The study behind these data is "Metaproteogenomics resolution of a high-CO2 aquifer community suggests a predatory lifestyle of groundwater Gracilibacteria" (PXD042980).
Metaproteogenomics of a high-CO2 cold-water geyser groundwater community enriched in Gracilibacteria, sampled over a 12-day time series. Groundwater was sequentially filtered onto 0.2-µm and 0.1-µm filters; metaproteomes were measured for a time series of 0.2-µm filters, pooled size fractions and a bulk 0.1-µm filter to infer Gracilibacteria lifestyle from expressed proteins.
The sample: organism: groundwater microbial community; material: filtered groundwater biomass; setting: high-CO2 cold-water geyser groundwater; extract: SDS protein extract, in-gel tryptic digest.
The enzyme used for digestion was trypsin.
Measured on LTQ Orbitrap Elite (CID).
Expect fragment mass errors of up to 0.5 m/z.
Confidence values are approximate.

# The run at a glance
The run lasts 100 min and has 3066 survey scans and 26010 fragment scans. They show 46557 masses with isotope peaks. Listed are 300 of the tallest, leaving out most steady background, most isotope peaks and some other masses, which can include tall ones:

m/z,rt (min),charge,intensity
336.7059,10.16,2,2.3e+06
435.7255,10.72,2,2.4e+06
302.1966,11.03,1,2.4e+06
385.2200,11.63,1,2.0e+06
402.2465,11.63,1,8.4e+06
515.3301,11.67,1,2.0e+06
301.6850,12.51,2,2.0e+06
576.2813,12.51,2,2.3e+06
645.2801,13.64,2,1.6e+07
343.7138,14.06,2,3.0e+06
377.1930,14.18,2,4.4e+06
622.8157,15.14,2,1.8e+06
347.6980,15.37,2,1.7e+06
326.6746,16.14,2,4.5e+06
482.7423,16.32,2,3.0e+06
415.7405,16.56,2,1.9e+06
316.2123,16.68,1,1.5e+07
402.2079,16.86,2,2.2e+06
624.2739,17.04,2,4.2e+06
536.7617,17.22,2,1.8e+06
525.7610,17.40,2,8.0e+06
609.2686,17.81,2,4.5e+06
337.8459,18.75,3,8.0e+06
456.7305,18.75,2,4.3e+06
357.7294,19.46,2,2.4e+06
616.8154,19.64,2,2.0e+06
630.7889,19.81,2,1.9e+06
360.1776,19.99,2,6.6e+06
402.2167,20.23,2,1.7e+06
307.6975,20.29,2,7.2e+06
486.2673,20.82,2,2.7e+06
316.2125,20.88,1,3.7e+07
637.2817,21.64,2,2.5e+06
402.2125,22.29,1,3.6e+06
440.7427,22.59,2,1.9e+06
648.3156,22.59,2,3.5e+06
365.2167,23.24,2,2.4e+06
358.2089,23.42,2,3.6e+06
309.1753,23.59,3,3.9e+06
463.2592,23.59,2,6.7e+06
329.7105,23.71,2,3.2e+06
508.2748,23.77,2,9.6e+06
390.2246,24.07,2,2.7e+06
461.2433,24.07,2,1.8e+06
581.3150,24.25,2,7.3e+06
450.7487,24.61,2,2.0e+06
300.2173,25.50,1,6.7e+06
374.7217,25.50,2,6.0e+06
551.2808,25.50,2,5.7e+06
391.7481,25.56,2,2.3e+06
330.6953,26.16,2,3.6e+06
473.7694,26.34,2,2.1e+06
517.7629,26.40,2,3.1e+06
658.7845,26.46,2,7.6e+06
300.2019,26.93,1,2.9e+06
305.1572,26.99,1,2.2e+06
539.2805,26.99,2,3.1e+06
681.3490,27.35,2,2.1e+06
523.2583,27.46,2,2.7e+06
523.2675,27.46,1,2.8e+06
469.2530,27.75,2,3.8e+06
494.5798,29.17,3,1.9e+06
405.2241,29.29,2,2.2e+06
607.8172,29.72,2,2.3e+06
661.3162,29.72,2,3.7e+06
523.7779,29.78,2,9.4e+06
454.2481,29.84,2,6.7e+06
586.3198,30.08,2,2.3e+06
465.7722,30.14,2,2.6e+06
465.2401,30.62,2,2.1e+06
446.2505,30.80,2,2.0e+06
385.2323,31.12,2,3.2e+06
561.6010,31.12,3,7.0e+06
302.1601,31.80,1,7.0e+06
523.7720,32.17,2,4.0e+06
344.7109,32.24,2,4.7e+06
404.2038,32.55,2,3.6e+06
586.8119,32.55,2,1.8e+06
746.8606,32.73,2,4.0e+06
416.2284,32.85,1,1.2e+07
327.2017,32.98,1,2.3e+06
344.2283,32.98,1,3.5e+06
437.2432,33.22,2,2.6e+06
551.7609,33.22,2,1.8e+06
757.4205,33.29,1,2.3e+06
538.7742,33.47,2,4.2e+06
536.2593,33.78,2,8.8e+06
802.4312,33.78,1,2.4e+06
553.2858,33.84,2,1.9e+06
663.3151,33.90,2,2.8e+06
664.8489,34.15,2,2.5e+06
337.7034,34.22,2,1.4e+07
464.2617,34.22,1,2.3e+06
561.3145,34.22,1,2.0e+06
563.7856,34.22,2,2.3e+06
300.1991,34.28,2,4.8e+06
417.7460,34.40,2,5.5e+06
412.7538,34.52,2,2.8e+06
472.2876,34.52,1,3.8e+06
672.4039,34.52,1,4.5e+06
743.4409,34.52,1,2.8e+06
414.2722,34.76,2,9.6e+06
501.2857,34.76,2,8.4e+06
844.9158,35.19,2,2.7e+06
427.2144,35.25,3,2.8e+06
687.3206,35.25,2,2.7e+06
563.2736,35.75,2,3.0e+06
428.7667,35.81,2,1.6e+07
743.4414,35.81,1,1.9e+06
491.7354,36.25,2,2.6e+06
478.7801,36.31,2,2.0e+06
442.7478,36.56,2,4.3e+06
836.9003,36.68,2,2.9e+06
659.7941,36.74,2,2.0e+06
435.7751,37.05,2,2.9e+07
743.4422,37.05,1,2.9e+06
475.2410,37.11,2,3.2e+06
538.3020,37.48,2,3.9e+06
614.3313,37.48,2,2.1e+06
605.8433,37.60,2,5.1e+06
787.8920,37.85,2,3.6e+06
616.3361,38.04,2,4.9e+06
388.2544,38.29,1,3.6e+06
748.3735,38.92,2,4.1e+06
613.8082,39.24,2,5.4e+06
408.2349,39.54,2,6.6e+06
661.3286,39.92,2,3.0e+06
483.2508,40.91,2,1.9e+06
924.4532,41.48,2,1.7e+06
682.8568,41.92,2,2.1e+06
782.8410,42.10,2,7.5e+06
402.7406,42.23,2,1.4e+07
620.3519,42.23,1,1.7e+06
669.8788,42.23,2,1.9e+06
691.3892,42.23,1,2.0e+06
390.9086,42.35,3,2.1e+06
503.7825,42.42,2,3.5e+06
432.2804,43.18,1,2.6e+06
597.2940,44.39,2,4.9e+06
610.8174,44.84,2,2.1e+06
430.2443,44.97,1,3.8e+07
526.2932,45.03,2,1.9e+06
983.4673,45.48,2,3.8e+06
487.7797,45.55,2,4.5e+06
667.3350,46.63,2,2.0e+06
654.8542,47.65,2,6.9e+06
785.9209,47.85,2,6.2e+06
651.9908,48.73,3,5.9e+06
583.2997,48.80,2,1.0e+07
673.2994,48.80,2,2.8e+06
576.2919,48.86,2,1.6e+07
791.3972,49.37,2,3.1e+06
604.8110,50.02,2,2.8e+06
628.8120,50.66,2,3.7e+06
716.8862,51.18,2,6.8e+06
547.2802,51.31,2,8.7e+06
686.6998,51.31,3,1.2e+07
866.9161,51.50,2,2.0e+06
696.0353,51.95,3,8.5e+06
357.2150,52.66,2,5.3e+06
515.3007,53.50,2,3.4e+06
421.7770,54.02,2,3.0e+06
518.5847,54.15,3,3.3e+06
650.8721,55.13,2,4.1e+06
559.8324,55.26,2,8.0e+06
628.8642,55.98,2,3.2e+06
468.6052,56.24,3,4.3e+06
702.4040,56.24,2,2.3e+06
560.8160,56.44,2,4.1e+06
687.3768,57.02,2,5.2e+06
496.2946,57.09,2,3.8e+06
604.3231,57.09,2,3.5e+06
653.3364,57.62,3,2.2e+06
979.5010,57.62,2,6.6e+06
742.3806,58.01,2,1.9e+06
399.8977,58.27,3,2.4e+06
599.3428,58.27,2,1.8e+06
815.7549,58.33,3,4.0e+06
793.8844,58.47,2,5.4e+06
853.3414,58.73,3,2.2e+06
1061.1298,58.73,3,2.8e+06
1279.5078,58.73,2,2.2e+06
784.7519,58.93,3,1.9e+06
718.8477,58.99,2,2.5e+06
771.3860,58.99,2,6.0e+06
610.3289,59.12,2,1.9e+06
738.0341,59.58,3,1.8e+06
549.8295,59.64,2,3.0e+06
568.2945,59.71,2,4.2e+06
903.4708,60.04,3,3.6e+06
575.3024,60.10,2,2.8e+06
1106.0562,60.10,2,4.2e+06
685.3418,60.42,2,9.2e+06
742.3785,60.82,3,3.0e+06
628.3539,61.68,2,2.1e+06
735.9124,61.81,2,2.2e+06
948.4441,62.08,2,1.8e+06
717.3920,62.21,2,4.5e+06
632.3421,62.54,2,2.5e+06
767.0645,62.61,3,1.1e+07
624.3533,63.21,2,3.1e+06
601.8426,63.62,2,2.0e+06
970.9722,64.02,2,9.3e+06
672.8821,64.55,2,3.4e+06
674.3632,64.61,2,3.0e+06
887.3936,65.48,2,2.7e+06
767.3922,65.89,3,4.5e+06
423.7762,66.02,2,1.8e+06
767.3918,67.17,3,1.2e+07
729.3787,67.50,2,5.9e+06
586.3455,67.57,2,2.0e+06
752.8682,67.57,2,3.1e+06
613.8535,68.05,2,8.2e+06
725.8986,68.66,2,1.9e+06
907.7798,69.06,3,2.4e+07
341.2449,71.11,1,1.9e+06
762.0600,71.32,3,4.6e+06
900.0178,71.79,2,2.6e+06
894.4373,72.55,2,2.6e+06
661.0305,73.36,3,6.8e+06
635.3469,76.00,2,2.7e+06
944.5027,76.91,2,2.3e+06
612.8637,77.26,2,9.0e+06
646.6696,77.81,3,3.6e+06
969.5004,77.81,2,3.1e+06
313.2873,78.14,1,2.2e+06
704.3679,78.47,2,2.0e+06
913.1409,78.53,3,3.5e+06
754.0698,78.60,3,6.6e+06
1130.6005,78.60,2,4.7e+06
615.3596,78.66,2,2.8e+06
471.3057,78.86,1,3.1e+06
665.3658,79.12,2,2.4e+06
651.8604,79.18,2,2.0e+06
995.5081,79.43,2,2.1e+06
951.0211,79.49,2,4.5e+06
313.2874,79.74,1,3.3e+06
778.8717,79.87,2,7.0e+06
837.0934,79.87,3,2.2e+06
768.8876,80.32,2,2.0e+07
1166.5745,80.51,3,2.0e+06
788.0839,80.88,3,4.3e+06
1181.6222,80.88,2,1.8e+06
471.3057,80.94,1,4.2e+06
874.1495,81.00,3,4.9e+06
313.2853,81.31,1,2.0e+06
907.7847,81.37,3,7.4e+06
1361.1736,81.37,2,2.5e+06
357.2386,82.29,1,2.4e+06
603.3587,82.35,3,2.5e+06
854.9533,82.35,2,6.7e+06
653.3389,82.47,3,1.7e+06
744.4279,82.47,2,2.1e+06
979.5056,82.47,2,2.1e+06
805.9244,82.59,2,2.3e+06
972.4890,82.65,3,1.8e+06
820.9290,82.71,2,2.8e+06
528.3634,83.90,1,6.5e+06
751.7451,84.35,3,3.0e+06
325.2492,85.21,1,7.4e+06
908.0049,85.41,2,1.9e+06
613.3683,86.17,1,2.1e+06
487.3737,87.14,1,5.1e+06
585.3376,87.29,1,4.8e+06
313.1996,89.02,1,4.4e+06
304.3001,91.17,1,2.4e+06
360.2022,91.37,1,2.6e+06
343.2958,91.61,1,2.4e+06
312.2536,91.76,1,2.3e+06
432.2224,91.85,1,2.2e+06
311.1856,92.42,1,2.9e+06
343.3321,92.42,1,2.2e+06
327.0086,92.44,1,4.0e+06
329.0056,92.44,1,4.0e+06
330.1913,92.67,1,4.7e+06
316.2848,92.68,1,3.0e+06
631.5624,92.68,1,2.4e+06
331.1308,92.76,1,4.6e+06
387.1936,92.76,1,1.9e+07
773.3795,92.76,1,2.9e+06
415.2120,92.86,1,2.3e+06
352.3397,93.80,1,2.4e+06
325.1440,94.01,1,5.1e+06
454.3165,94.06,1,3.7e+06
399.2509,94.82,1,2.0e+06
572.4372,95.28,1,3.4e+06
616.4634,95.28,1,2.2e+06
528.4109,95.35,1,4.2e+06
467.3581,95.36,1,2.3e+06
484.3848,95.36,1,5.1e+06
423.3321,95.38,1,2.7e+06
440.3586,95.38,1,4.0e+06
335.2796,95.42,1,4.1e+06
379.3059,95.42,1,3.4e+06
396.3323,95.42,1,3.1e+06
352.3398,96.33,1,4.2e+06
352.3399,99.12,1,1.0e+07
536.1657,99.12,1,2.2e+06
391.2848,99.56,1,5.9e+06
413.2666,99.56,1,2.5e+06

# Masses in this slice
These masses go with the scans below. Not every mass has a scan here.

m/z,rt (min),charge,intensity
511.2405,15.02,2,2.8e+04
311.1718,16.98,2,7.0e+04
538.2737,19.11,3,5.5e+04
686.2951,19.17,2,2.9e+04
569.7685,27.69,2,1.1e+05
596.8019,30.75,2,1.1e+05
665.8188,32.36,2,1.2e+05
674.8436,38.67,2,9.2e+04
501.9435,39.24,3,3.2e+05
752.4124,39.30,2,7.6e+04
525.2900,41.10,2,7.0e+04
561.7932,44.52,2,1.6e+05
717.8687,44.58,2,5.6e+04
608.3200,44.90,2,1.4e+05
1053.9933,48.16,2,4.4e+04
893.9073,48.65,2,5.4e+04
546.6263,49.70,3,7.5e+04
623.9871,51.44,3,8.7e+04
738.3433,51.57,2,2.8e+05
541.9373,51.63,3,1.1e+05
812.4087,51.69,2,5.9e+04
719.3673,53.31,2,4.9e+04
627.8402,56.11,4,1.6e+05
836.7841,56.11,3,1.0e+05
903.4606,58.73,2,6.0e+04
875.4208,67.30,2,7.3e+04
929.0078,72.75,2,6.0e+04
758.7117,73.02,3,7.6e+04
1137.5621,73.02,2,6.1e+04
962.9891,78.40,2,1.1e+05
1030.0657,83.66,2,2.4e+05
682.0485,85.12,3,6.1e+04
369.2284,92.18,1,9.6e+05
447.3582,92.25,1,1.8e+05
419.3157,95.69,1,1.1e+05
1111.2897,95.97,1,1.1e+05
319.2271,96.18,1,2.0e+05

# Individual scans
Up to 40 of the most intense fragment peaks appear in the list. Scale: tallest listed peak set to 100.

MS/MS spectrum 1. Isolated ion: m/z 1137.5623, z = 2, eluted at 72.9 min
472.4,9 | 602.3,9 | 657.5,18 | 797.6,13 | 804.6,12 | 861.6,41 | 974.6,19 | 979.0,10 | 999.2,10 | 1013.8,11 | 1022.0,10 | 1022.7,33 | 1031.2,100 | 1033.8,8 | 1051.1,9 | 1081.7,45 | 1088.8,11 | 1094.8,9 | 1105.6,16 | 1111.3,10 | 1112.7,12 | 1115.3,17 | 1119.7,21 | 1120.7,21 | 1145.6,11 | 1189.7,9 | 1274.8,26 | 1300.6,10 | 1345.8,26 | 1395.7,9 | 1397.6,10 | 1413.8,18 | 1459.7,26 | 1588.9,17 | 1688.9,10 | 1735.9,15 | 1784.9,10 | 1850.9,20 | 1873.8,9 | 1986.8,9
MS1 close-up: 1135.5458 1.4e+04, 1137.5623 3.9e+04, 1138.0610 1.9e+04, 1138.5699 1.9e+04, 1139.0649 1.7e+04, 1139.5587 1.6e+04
Sequences that fit:
  VNPIDFENAEGNLGLANAM(ox)LR - confident
Annotated peaks:
1031.2	y19^2
861.6	y8
1345.8	y13
1459.7	y14
1274.8	y12
1850.9	y17
974.6	y9
1413.8	b13
1588.9	y15
1735.9	y16
797.6	b7-18
804.6	y7
1088.8	y10
1300.6	b12
1395.7	b13-18
602.3	y5-18

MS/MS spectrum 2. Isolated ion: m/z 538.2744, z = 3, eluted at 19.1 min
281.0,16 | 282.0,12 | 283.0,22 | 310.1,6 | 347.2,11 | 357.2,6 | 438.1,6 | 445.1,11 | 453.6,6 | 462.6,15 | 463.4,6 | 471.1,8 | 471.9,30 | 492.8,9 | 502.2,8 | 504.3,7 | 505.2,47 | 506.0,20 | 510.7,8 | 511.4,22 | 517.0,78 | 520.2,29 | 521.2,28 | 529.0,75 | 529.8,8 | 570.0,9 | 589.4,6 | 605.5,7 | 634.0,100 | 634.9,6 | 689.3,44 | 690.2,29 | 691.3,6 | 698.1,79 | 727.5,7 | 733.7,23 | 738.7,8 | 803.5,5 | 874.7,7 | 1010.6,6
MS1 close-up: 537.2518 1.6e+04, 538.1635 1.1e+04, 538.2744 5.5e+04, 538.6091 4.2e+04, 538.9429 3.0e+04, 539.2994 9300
Sequences that fit:
  M(ox)AQGAKPGEGGQLPGAK - confident
Annotated peaks:
634.0	y14^2
698.1	y15^2
733.7	y16^2
347.2	b3
570.0	y12^2
727.5	y8
605.5	y13^2
1010.6	y11

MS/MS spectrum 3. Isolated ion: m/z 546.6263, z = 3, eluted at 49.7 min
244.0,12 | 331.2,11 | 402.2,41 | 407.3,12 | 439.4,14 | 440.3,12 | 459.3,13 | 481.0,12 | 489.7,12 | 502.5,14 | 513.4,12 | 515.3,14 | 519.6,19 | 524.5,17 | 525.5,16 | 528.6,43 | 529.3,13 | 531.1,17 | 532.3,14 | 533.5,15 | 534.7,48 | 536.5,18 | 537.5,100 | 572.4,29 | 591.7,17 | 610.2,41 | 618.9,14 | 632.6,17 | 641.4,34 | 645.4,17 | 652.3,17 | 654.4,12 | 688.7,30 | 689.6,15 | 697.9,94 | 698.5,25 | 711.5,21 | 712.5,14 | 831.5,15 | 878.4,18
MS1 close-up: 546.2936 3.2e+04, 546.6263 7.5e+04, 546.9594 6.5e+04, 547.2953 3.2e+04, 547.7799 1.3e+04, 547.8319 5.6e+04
Sequences that fit:
  NELVHTLN(deam)GSGLAVGR - probable
Annotated peaks:
697.9	y14^2
402.2	y4
641.4	y13^2
572.4	y6
591.7	y12^2
645.4	b13-18^2
831.5	y9
618.9	b12^2
515.3	y5
654.4	b13^2
244.0	b2
331.2	y3

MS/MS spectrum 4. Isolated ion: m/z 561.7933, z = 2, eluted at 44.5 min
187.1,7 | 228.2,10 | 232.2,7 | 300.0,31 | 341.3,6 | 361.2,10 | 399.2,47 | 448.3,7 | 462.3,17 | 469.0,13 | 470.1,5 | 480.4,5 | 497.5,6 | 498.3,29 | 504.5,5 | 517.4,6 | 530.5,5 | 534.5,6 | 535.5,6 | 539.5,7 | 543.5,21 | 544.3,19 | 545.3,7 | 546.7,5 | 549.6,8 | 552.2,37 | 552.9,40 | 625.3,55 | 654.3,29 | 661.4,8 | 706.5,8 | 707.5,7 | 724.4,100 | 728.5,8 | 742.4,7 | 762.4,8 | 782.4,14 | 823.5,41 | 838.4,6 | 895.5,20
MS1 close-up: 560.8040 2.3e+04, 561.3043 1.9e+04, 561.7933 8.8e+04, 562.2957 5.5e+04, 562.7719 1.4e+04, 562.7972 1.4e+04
Sequences that fit:
  DALVVYTEGR - confident
Annotated peaks:
724.4	y6
625.3	y5
399.2	b4
823.5	y7
552.9	parent-18^2
300.0	b3
498.3	b5
462.3	y4
469.0	y8^2
361.2	y3
661.4	b6
706.5	y6-18
762.4	b7
232.2	y2
187.1	b2
480.4	b5-18
504.5	y9^2

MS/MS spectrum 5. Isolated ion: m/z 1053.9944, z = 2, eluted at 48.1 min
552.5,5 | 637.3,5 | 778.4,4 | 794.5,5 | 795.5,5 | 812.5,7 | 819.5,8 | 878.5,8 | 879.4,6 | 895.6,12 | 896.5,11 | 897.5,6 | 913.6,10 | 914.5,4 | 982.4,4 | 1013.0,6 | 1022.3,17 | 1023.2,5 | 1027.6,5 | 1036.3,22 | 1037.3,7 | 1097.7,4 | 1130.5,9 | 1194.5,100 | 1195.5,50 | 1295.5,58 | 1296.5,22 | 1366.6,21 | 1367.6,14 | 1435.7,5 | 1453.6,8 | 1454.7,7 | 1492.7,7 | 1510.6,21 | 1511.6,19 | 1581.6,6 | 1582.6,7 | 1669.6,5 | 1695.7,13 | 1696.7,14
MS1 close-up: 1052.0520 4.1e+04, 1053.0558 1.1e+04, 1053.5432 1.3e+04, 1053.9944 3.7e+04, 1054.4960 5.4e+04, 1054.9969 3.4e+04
Sequences that fit:
  LNAINAGSATPDYM(ox)AYQYK - confident
Annotated peaks:
1194.5	y9
1295.5	y10
1195.5	y9 M+1
1296.5	y10 M+1
1366.6	y11
1510.6	y13
1511.6	y13 M+1
1367.6	y11 M+1
1696.7	y15 M+1
1695.7	y15
913.6	b10
819.5	y6
1453.6	y12
1454.7	y12 M+1
1492.7	y13-18
812.5	b9
1582.6	y14 M+1
1581.6	y14
794.5	b9-18
637.3	b7-17
1435.7	b14
1669.6	b16
982.4	y7
914.5	b10 M+1

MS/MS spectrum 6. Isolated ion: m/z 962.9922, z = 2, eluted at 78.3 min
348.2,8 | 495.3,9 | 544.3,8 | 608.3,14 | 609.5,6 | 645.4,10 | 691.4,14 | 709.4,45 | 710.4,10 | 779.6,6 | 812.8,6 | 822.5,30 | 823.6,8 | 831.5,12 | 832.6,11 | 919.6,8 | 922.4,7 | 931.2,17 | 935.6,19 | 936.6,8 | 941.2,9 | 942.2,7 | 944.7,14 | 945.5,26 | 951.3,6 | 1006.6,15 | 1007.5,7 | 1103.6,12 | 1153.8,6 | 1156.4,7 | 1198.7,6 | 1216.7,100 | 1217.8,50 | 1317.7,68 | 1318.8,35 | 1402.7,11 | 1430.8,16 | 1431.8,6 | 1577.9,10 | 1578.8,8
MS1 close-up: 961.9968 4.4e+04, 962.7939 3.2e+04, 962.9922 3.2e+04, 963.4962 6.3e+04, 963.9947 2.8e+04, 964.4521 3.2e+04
Sequences that fit:
  M(ox)AEFITPIAILGEQM(ox)TK - confident
Annotated peaks:
1216.7	y11
1317.7	y12
1217.8	y11 M+1
709.4	y6 or b6
1318.8	y12 M+1
822.5	y7
935.6	y8
1430.8	y13
1006.6	y9
691.4	b6-18 or y6-18
608.3	b5
1103.6	b10
1402.7	b13
1577.9	y14
495.3	b4
936.6	y8 M+1
919.6	b8
823.6	y7 M+1
348.2	b3
1578.8	y14 M+1
1007.5	y9 M+1
609.5	b5 M+1
1431.8	y13 M+1

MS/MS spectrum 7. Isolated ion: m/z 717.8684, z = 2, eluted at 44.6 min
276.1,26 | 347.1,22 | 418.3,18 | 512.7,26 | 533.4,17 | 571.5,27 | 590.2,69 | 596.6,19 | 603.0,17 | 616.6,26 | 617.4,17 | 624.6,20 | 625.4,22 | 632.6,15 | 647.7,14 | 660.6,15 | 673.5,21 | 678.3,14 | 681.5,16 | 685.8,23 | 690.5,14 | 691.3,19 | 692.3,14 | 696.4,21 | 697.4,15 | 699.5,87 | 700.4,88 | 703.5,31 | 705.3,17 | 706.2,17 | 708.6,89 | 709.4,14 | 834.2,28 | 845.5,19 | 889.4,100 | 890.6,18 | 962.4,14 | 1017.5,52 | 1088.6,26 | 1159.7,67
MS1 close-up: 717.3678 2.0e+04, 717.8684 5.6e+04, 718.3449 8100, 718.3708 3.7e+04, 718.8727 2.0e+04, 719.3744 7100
Sequences that fit:
  FQAAQGELGSALSR - confident
Annotated peaks:
889.4	y9
708.6	parent-18^2
590.2	y6
1159.7	y12
1017.5	y10
703.5	y7
1088.6	y11
276.1	b2
347.1	b3
845.5	b8
890.6	y9 M+1
418.3	b4
533.4	y5

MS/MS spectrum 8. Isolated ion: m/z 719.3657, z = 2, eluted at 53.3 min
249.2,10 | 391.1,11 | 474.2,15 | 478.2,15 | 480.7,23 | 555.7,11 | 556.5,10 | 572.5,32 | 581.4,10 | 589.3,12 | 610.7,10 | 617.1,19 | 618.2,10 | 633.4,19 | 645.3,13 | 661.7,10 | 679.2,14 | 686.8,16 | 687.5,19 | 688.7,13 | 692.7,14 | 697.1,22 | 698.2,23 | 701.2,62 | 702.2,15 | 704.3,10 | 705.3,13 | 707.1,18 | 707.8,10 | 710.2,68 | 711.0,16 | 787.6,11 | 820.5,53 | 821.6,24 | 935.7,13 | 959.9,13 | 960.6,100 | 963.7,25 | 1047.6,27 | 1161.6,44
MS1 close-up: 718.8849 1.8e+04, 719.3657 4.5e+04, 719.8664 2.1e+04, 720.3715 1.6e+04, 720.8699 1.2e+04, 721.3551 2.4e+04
Sequences that fit:
  YLNSPETPLFEK - probable
Annotated peaks:
960.6	y8
710.2	parent-18^2
1161.6	y10
572.5	y10-18^2
1047.6	y9
480.7	y8^2
633.4	y5
478.2	b4
391.1	b3
704.3	b6
249.2	a2
581.4	y10^2

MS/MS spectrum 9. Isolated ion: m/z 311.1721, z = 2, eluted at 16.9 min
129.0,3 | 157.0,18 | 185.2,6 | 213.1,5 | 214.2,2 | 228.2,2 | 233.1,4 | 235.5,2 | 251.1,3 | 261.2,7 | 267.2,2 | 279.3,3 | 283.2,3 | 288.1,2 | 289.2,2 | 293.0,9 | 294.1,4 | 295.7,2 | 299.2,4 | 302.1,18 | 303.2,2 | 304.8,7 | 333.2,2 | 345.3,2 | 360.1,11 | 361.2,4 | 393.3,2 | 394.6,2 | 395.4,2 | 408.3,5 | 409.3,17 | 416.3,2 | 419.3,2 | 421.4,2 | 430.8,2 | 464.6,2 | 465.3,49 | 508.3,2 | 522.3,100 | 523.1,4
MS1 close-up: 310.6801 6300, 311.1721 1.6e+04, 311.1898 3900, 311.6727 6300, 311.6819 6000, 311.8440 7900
Sequences that fit:
  VGGFGGK - likely
Annotated peaks:
522.3	y6
465.3	y5
157.0	b2
302.1	parent-18^2
261.2	y3
523.1	y6 M+1
361.2	b4
214.2	b3
333.2	a4

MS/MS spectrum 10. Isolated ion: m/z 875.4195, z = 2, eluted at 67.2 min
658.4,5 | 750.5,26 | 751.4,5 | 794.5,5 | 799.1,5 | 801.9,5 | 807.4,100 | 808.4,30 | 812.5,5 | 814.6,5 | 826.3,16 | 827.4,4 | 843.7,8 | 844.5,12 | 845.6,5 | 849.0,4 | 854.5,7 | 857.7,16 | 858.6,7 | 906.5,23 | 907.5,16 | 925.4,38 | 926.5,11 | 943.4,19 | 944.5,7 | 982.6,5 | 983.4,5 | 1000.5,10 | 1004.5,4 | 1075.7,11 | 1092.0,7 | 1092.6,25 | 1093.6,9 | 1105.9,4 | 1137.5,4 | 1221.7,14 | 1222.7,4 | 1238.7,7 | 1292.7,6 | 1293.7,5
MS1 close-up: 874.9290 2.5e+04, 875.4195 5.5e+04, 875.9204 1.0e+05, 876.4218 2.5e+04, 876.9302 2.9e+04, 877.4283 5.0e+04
Sequences that fit:
  GTIDAAEWVGPYDDLK - probable
Annotated peaks:
807.4	y7
925.4	b9-18
808.4	y7 M+1
750.5	y6
1092.6	y9
906.5	y8
943.4	b9
907.5	y8 M+1
1221.7	y10
844.5	b8
926.5	b9-18 M+1
1000.5	b10
1093.6	y9 M+1
944.5	b9 M+1
1292.7	y11
751.4	y6 M+1
1293.7	y11 M+1
658.4	b7
845.6	b8 M+1
982.6	b10-18
1222.7	y10 M+1

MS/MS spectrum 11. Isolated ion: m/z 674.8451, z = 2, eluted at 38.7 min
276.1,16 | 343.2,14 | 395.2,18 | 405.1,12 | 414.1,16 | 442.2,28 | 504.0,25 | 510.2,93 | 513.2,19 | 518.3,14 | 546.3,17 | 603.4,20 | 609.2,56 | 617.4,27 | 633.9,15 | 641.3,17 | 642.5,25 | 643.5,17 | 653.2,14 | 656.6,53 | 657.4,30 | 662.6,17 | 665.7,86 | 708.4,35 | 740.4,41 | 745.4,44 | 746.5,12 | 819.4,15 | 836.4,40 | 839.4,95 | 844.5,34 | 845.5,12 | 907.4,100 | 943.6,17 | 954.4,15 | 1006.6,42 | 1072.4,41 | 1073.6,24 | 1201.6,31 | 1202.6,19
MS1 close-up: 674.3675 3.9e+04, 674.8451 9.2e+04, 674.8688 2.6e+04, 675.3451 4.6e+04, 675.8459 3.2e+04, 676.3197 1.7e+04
Sequences that fit:
  GGEVVAQVVDTM(ox)K - confident
Annotated peaks:
907.4	y8
839.4	b9
510.2	y4
665.7	parent-18^2
609.2	y5
1006.6	y9
740.4	b8
836.4	y7
708.4	y6
442.2	b5
504.0	y9^2
513.2	b6
395.2	y3
641.3	b7
276.1	y2-18
414.1	a5
819.4	y7-17
954.4	b10
343.2	b4

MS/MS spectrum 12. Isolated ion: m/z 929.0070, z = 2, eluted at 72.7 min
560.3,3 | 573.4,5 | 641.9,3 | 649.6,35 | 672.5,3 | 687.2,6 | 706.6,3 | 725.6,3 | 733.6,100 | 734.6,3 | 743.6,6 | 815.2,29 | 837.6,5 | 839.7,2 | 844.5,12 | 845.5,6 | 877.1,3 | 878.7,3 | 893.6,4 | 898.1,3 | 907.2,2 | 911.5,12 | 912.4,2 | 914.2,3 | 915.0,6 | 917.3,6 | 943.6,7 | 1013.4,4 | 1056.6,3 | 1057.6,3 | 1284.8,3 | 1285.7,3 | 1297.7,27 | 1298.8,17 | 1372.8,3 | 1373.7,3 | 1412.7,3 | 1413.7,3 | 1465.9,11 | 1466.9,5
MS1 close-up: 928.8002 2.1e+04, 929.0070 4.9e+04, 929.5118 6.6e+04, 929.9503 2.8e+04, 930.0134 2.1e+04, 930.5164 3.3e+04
Sequences that fit:
  DLYPAPGSLVTAVQLQGK - confident
Annotated peaks:
733.6	y15^2
649.6	y13^2
815.2	y16^2
1297.7	y13
1298.8	y13 M+1
844.5	y8
1465.9	y15
943.6	y9
743.6	y7
845.5	y8 M+1
573.4	y5
1466.9	y15 M+1
672.5	y6
1412.7	b14
560.3	b5
1413.7	b14 M+1
1056.6	y10
1284.8	b13

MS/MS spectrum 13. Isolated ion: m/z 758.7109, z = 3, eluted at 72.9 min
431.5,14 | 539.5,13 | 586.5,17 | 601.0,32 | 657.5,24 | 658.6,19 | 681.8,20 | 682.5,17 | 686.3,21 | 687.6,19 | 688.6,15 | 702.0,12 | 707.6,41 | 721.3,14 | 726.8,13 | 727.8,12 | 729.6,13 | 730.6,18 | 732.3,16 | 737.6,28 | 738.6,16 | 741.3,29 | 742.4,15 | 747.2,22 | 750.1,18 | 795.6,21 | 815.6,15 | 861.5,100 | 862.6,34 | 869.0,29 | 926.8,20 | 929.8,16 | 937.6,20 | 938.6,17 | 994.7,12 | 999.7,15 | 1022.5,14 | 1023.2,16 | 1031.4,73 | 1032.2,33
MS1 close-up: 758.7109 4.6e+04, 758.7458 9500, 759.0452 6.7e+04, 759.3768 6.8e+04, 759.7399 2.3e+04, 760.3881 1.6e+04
Sequences that fit:
  VNPIDFENAEGNLGLANAM(ox)LR - probable
Annotated peaks:
861.5	y8
1031.4	y19^2
707.6	b13^2
862.6	y8 M+1
686.3	b6
730.6	y14^2
815.6	b7
539.5	b5

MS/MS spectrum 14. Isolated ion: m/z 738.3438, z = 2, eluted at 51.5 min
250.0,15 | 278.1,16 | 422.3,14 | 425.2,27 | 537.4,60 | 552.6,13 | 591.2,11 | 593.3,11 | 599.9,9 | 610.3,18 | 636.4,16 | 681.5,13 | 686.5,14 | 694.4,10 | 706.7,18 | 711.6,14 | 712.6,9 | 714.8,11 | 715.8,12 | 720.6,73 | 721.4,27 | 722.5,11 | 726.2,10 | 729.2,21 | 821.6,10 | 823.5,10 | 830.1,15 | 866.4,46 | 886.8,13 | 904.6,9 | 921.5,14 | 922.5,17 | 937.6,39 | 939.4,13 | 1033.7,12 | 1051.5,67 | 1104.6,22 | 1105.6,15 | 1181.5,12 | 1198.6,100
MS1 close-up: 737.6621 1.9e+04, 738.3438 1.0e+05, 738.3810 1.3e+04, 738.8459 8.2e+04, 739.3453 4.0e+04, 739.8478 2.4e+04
Sequences that fit:
  NYFNAETVDFQK - confident
Annotated peaks:
1198.6	y10
1051.5	y9
537.4	y4
866.4	y7
937.6	y8
425.2	b3
729.2	parent-18^2
610.3	b5
922.5	b8-17
278.1	b2
636.4	y5
250.0	a2
921.5	b8-18
422.3	y3
939.4	b8
681.5	y11^2
1181.5	y10-17
593.3	b5-17
599.9	y10^2

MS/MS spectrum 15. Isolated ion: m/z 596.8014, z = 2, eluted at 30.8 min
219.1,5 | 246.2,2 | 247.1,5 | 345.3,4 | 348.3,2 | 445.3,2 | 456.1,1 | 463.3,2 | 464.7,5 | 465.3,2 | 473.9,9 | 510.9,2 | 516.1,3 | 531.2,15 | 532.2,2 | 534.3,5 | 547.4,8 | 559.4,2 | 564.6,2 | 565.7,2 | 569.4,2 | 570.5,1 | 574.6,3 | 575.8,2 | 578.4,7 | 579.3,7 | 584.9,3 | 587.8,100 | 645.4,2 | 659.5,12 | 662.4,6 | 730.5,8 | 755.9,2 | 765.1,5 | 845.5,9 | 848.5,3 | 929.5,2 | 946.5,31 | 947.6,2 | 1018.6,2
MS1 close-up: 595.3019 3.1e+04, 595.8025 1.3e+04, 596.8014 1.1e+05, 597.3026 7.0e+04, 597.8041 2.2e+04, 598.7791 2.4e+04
Sequences that fit:
  VFTDAQGEVAR - confident
Annotated peaks:
587.8	parent-18^2
946.5	y9
531.2	y5
659.5	y6
473.9	y9^2
845.5	y8
730.5	y7
547.4	y10^2
662.4	b6
534.3	b5
219.1	a2
247.1	b2
345.3	y3
848.5	b8
532.2	y5 M+1
348.3	b3
246.2	y2
1018.6	b10
463.3	b4
445.3	b4-18
645.4	b6-17

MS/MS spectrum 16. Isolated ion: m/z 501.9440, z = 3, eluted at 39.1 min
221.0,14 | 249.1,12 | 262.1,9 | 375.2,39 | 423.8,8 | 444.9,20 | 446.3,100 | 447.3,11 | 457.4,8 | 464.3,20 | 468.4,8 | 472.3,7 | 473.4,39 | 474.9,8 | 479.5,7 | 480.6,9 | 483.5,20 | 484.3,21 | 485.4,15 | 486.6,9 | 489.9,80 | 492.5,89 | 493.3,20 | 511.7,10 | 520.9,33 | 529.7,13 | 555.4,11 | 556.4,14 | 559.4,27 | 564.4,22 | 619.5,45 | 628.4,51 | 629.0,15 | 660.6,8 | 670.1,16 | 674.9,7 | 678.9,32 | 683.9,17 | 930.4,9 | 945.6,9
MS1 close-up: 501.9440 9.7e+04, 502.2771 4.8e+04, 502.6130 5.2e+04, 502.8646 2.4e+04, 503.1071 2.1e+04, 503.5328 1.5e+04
Sequences that fit:
  FTKPPTGDTLAISR - confident
Annotated peaks:
446.3	y4
628.4	y12^2
619.5	y12-18^2
473.4	b9^2
375.2	y3
520.9	b10-18^2
678.9	y13^2
559.4	y5
564.4	y11^2
464.3	b9-18^2
556.4	b11-18^2
221.0	a2
529.7	b10^2
249.1	b2
555.4	y11-18^2
447.3	y4 M+1
945.6	b9
262.1	y2
660.6	y6

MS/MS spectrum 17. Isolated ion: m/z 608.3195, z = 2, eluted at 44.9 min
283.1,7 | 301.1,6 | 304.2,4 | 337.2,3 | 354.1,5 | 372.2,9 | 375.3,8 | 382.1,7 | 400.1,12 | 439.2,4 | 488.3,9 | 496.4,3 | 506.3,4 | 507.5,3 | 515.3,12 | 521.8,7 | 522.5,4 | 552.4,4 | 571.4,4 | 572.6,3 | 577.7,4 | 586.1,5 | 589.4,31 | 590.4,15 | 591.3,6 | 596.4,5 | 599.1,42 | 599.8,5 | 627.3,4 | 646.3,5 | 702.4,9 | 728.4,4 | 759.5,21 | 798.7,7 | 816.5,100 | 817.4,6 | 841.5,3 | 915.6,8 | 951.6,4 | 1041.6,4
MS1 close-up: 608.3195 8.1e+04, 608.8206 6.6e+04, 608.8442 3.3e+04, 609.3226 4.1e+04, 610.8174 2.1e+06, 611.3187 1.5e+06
Sequences that fit:
  ADGGVGGLTLAER - confident
Annotated peaks:
816.5	y8
599.1	parent-18^2
589.4	y5
759.5	y7
590.4	y5 M+1
515.3	y11^2
400.1	b5
488.3	y4
702.4	y6
372.2	a5
375.3	y3
915.6	y9
382.1	b5-18
283.1	b4-18
817.4	y8 M+1
301.1	b4
627.3	b8
304.2	y2
1041.6	b12
728.4	b9
439.2	b6-18
841.5	b10
496.4	b7-18

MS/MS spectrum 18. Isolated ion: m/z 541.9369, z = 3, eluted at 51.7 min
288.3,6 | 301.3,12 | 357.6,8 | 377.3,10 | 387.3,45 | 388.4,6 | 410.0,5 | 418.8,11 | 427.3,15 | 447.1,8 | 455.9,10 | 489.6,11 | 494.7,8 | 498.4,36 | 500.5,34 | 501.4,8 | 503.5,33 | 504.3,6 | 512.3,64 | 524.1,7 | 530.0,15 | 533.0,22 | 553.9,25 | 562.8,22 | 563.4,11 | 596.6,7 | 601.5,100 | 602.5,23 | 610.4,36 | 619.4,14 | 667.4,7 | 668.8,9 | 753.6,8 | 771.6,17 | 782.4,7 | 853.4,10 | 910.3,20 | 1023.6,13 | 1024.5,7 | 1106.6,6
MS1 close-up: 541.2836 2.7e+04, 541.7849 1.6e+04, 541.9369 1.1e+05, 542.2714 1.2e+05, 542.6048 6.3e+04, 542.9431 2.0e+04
Sequences that fit:
  GDNHDQDAGITIVLR - probable
Annotated peaks:
601.5	y5
512.3	b10^2
387.3	y3
610.4	b12-18^2
500.5	y4
503.5	b10-18^2
553.9	b11-18^2
602.5	y5 M+1
562.8	b11^2
910.3	b9
771.6	y7
427.3	b8^2
619.4	b12^2
1023.6	b10
301.3	y5^2
455.9	b9^2
853.4	b8
377.3	y7-18^2
668.8	b13^2
753.6	y7-18
501.4	y4 M+1
667.4	b6
1024.5	b10 M+1
782.4	b7
388.4	y3 M+1
288.3	y2
1106.6	b11-18

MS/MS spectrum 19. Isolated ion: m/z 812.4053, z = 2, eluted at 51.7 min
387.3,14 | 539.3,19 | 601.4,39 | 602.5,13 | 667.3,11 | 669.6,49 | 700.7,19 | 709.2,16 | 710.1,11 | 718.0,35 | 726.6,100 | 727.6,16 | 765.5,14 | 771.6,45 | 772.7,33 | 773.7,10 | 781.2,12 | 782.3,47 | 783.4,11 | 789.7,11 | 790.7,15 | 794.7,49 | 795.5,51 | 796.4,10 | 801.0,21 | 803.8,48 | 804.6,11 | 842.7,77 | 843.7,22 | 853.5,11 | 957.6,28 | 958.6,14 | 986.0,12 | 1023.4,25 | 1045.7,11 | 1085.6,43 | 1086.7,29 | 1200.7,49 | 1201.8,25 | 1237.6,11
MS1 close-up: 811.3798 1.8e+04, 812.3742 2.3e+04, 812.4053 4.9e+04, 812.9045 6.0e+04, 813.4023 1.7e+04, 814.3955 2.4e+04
The same neutral mass as scan 18, at another charge and at about the same time. The peaks in common include scan 18's b6, b7, b8, b10, y3, y5 and y7.
Sequences that fit:
  GDNHDQDAGITIVLR - confident
Annotated peaks:
726.6	y13^2
842.7	y8
669.6	y12^2
1200.7	y11
803.8	parent-18^2
782.3	b7
771.6	y7
1085.6	y10
601.4	y5
1086.7	y10 M+1
957.6	y9
1201.8	y11 M+1
1023.4	b10
843.7	y8 M+1
539.3	b5
387.3	y3
958.6	y9 M+1
602.5	y5 M+1
853.5	b8
1237.6	b12
783.4	b7 M+1
667.3	b6

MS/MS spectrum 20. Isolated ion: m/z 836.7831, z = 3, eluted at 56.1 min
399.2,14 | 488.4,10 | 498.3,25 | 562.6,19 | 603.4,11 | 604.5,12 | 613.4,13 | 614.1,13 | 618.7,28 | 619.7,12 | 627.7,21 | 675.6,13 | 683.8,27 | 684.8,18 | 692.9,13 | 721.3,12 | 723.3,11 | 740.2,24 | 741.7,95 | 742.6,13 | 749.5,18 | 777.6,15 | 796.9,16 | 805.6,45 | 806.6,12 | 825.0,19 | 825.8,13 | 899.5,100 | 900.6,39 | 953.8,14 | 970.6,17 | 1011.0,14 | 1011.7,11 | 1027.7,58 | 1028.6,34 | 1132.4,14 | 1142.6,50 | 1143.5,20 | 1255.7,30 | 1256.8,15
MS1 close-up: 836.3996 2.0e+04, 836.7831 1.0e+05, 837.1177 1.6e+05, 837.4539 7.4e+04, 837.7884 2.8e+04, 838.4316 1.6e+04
Sequences that fit:
  RIEVGKENTIIIDGAGPAADIEAR - confident
Annotated peaks:
899.5	y9
741.7	y15^2 or b13^2
1027.7	y11 or b9
1142.6	y12
805.6	b15^2
900.6	y9 M+1
1255.7	y13
498.3	b4
627.7	b11^2
1143.5	y12 M+1
825.0	b16-18^2
970.6	y10
1256.8	y13 M+1
1011.0	b20^2
399.2	b3
953.8	b19^2
1132.4	b22^2
603.4	y5
488.4	y4

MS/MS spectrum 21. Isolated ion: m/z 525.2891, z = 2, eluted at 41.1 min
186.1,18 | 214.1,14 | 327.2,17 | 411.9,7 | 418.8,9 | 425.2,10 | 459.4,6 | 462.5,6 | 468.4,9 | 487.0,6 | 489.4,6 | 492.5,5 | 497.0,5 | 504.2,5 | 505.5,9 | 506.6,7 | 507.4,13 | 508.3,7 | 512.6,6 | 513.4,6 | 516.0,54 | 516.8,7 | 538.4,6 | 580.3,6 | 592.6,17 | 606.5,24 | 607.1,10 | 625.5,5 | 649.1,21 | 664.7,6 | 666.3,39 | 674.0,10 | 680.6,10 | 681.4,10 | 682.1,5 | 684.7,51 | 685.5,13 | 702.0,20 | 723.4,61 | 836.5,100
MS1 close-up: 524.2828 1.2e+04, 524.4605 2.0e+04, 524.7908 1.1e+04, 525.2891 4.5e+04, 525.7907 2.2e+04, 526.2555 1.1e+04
Sequences that fit:
  NVIGQIYSR - probable
Annotated peaks:
836.5	y7
723.4	y6
516.0	parent-18^2
666.3	y5
186.1	a2
327.2	b3
214.1	b2
425.2	y3
468.4	y8^2
418.8	y7^2
538.4	y4
625.5	b6

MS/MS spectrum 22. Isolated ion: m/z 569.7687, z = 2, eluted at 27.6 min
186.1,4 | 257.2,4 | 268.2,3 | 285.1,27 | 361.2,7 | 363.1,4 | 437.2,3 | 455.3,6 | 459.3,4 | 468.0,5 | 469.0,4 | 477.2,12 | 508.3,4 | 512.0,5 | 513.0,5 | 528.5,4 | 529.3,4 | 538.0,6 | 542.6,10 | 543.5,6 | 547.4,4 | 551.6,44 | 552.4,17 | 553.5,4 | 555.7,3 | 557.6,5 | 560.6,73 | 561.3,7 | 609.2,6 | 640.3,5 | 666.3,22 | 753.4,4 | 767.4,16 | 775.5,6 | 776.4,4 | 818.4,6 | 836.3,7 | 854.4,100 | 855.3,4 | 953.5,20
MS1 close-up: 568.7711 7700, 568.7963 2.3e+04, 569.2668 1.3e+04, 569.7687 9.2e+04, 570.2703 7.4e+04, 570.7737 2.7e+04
Sequences that fit:
  NAVSTGTM(ox)WR - confident
Annotated peaks:
854.4	y7
560.6	parent-18^2
285.1	b3
666.3	y5
953.5	y8
767.4	y6
477.2	y8^2
836.3	y7-18
361.2	y2
609.2	y4
455.3	b5-18
186.1	b2
257.2	a3
855.3	y7 M+1
508.3	y3
268.2	b3-17

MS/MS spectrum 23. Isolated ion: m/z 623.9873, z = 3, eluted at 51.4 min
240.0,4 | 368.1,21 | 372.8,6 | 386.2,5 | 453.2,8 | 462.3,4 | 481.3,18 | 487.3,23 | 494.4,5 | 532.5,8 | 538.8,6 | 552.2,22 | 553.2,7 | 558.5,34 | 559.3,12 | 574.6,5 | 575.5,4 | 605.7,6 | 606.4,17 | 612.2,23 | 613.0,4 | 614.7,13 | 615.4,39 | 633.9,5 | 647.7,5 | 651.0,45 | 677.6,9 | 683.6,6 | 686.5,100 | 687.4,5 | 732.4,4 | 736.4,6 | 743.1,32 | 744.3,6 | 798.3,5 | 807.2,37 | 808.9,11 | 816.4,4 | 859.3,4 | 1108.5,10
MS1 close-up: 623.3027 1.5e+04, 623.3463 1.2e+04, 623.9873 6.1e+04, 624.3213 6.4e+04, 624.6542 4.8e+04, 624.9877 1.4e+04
Sequences that fit:
  QEQIAALEKDWATNPR - confident
Annotated peaks:
686.5	y12^2
651.0	y11^2
615.4	y10^2
807.2	y14^2
558.5	y5
743.1	y13^2 or b13^2
487.3	y4
552.2	b5-18
368.1	b3-18 or y3-18
481.3	b4-18
606.4	y10-18^2
559.3	y5 M+1
1108.5	b10-18
677.6	y12-18^2
736.4	b7-18
494.4	y8^2
240.0	b2-18
859.3	y7

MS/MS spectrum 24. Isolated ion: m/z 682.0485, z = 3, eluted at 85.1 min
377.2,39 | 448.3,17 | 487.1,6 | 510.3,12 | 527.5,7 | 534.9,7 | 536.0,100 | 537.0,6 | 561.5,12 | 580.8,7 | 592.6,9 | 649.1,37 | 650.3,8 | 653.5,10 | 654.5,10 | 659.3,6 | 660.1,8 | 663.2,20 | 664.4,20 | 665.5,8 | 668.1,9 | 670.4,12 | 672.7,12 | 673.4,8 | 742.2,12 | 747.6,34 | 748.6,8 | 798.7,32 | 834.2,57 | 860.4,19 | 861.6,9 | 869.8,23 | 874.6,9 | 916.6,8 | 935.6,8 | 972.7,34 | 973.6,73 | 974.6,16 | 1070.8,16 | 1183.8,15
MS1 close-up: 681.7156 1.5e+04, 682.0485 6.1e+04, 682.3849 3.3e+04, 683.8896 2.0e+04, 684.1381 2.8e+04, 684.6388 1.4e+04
Sequences that fit:
  IVLQDFTGVPLLADLAAMR at M+1 - likely
  VILQDFTGVPLLADLAAMR at M+1 - unlikely
  IVLQ(deam)DFTGVPLLADLAAMR - unlikely
Annotated peaks for the leading candidate:
536.0	y10^2 or b10^2
973.6	y9 or b9
834.2	b16^2
377.2	y3
649.1	b12^2
747.6	y7
798.7	b15^2
869.8	b17^2
860.4	y8
448.3	y4
1070.8	y10 or b10
1183.8	b11
742.2	b14^2
561.5	y5
592.6	b11^2
874.6	b8
861.6	y8 M+1
748.6	y7 M+1

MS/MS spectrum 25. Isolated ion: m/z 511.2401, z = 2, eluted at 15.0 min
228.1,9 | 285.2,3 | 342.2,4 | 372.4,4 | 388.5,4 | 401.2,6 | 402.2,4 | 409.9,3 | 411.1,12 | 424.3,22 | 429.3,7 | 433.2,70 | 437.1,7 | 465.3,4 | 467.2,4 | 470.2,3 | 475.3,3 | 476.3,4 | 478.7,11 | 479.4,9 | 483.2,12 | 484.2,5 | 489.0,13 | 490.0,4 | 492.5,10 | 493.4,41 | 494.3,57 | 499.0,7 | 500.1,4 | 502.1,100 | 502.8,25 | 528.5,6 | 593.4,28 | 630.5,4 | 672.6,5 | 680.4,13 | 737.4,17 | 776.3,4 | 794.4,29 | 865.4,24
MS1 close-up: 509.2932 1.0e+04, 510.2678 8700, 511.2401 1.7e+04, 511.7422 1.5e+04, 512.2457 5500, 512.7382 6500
Sequences that fit:
  GVAGGSVGM(ox)DR - confident
Annotated peaks:
502.1	parent-18^2
433.2	y9^2
494.3	y4
794.4	y8
593.4	y5
865.4	y9
424.3	y9-18^2
737.4	y7
680.4	y6
228.1	b3
437.1	y3
429.3	b6
528.5	b7
342.2	b5
476.3	y4-18
776.3	y8-18
285.2	b4

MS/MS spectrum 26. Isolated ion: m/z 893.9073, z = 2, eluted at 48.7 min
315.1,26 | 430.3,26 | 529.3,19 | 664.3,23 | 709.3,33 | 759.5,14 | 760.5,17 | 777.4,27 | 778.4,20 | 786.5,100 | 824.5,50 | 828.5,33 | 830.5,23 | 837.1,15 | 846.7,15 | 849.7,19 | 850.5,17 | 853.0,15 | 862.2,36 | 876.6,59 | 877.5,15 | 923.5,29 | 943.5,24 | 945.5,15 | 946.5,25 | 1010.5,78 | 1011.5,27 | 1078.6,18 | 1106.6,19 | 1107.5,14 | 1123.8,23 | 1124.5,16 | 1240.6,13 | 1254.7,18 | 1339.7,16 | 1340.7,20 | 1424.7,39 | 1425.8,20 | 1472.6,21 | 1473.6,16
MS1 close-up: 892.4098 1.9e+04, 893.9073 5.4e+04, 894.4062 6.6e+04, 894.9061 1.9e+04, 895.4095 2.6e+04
Sequences that fit:
  NVFGN(deam)M(ox)YDEGIVDPAK at M+1 - possible
  N(deam)VFGNM(ox)YDEGIVDPAK at M+1 - unlikely
Annotated peaks for the leading candidate:
828.5	y8
430.3	y4
315.1	y3
943.5	y9
1106.6	y10
529.3	y5
1339.7	b12-17
1107.5	y10 M+1
1240.6	b11-17

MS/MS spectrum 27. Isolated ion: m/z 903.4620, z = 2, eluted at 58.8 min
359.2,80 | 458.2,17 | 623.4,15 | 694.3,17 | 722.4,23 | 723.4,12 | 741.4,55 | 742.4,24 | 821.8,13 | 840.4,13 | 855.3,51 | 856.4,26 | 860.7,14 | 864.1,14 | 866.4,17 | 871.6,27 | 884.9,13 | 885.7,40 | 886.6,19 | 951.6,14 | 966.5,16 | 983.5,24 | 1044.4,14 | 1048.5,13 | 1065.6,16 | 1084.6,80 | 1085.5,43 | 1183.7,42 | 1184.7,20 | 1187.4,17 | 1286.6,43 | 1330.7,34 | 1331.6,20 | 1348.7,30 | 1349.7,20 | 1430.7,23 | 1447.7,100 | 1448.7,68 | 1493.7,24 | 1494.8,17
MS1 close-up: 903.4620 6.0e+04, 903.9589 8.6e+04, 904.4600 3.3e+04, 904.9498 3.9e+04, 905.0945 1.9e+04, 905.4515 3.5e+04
Sequences that fit:
  GVGVYFVTQNPADVPDK - probable
Annotated peaks:
1447.7	b14
359.2	y3
1084.6	y10
1448.7	b14 M+1
741.4	y7
855.3	y8
1085.5	y10 M+1
1183.7	y11
1330.7	y12
1348.7	b13
856.4	y8 M+1
1493.7	y13
983.5	y9
742.4	y7 M+1
722.4	b7
1430.7	b14-17
1349.7	b13 M+1
1184.7	y11 M+1
694.3	a7
1494.8	y13 M+1
458.2	y4 or b5-18
1065.6	b10
966.5	y9-17
623.4	b6
951.6	b9
1048.5	b10-17

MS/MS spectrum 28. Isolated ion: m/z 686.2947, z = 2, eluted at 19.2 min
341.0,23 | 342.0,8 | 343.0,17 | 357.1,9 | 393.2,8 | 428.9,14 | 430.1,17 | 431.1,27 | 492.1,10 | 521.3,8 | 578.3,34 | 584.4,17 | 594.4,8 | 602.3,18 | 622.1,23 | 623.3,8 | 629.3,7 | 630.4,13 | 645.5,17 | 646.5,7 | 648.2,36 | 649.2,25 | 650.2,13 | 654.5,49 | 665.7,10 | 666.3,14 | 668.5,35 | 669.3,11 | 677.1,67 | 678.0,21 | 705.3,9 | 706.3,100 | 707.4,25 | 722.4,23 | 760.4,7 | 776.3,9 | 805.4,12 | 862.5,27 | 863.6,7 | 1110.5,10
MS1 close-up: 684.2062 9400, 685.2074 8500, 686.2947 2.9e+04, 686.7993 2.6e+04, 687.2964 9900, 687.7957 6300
Sequences that fit:
  GGM(ox)TM(ox)GVGAGQMSR - confident
Annotated peaks:
706.3	y7
677.1	parent-18^2
648.2	b7-18
578.3	y5
862.5	y9
707.4	y7 M+1
666.3	b7
805.4	y8
1110.5	y11 or b12
776.3	b9-18
705.3	b8-18
521.3	y4
393.2	y3
863.6	y9 M+1
629.3	y12^2

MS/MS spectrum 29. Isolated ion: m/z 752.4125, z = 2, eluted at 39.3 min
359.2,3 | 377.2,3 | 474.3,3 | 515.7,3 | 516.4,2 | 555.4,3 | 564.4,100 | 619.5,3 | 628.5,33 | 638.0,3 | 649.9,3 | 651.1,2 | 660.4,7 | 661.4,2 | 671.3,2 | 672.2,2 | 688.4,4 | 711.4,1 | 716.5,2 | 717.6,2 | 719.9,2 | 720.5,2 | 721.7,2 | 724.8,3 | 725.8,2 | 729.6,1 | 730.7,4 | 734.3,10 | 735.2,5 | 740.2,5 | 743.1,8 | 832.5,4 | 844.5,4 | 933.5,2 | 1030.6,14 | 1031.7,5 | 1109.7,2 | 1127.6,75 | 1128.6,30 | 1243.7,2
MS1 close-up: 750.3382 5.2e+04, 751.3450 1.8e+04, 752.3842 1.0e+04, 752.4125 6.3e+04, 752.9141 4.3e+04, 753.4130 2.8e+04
Same neutral mass as scan 16, at another charge and at about the same time. Recurring here: scan 16's y6, y11^2 and y12^2.
Sequences that fit:
  FTKPPTGDTLAISR - confident
Annotated peaks:
564.4	y11^2
1127.6	y11
628.5	y12^2
1128.6	y11 M+1
1030.6	y10
660.4	y6
1031.7	y10 M+1
844.5	b8
832.5	y8
619.5	y12-18^2
555.4	y11-18^2
377.2	b3
474.3	b4
359.2	b3-18
933.5	y9
1109.7	y11-18
661.4	y6 M+1
711.4	b7-18

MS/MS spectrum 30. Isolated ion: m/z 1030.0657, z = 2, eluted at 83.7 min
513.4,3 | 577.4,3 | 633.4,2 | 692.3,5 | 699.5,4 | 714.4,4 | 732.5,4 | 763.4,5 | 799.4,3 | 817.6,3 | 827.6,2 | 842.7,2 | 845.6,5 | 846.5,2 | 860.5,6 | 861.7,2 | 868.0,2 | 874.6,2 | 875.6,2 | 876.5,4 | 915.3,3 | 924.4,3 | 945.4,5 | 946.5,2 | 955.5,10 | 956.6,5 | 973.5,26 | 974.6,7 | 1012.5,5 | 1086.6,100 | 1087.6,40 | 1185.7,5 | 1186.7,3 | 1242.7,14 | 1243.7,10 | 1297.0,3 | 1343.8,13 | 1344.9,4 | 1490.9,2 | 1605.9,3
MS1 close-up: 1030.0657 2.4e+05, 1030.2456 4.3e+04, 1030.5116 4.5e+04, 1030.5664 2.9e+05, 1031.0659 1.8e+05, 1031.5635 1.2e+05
Sequences that fit:
  VILQDFTGVPLLADLAAM(ox)R - possible
  IVLQDFTGVPLLADLAAM(ox)R - possible
Different peptides fit this precursor.
Annotated peaks for the leading candidate:
1086.6	y10
1087.6	y10 M+1
973.5	b9
1242.7	y12
1343.8	y13
955.5	b9-18
1243.7	y12 M+1
974.6	b9 M+1
1185.7	y11
763.4	y7
692.3	y6
876.5	y8
699.5	b6-17
1344.9	y13 M+1
1605.9	y15
577.4	y5
799.4	b7-18
1186.7	y11 M+1
1490.9	y14
874.6	b8

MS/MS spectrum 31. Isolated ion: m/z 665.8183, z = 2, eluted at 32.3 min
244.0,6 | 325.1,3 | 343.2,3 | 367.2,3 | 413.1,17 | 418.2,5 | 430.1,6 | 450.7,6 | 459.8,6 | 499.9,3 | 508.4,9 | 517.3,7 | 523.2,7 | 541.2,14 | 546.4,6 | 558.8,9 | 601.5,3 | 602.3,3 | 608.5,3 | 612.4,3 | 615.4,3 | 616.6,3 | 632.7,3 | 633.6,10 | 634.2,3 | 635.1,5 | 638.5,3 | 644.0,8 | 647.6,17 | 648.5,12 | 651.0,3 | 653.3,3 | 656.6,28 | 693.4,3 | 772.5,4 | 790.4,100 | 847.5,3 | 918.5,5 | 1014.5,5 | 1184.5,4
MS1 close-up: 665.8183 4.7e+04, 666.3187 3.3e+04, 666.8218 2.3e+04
Sequences that fit:
  (pyro)-QSVDQPM(ox)QTGLK - confident
Annotated peaks:
790.4	y7
656.6	parent-18^2
413.1	b4
541.2	b5
508.4	y9-18^2
523.2	b5-18
517.3	y9^2
546.4	y5
459.8	y8^2
450.7	y8-18^2
1014.5	b9
418.2	y4
918.5	y8
1184.5	b11
772.5	y7-18
693.4	y6

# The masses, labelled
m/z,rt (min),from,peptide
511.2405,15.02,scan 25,GVAGGSVGM(ox)DR
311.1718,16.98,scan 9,VGGFGGK (uncertain)
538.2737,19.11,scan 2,M(ox)AQGAKPGEGGQLPGAK
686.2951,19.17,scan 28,GGM(ox)TM(ox)GVGAGQMSR
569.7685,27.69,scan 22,NAVSTGTM(ox)WR
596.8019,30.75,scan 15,VFTDAQGEVAR
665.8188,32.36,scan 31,(pyro)-QSVDQPM(ox)QTGLK
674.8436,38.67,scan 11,GGEVVAQVVDTM(ox)K
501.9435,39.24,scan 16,FTKPPTGDTLAISR
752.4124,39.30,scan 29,FTKPPTGDTLAISR
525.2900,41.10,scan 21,NVIGQIYSR
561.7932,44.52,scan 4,DALVVYTEGR
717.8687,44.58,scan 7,FQAAQGELGSALSR
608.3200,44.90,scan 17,ADGGVGGLTLAER
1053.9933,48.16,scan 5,LNAINAGSATPDYM(ox)AYQYK
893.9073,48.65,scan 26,NVFGN(deam)M(ox)YDEGIVDPAK at M+1 (uncertain)
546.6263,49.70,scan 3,NELVHTLN(deam)GSGLAVGR
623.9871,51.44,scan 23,QEQIAALEKDWATNPR
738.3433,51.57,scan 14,NYFNAETVDFQK
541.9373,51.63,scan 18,GDNHDQDAGITIVLR
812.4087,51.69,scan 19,GDNHDQDAGITIVLR
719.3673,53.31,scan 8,YLNSPETPLFEK
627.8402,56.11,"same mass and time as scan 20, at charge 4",RIEVGKENTIIIDGAGPAADIEAR
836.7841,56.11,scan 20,RIEVGKENTIIIDGAGPAADIEAR
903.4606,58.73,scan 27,GVGVYFVTQNPADVPDK
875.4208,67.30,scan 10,GTIDAAEWVGPYDDLK
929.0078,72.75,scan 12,DLYPAPGSLVTAVQLQGK
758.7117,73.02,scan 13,VNPIDFENAEGNLGLANAM(ox)LR
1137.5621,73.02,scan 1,VNPIDFENAEGNLGLANAM(ox)LR
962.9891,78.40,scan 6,M(ox)AEFITPIAILGEQM(ox)TK
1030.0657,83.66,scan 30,VILQDFTGVPLLADLAAM(ox)R (only a guess)
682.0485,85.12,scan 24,IVLQDFTGVPLLADLAAMR at M+1 (uncertain)
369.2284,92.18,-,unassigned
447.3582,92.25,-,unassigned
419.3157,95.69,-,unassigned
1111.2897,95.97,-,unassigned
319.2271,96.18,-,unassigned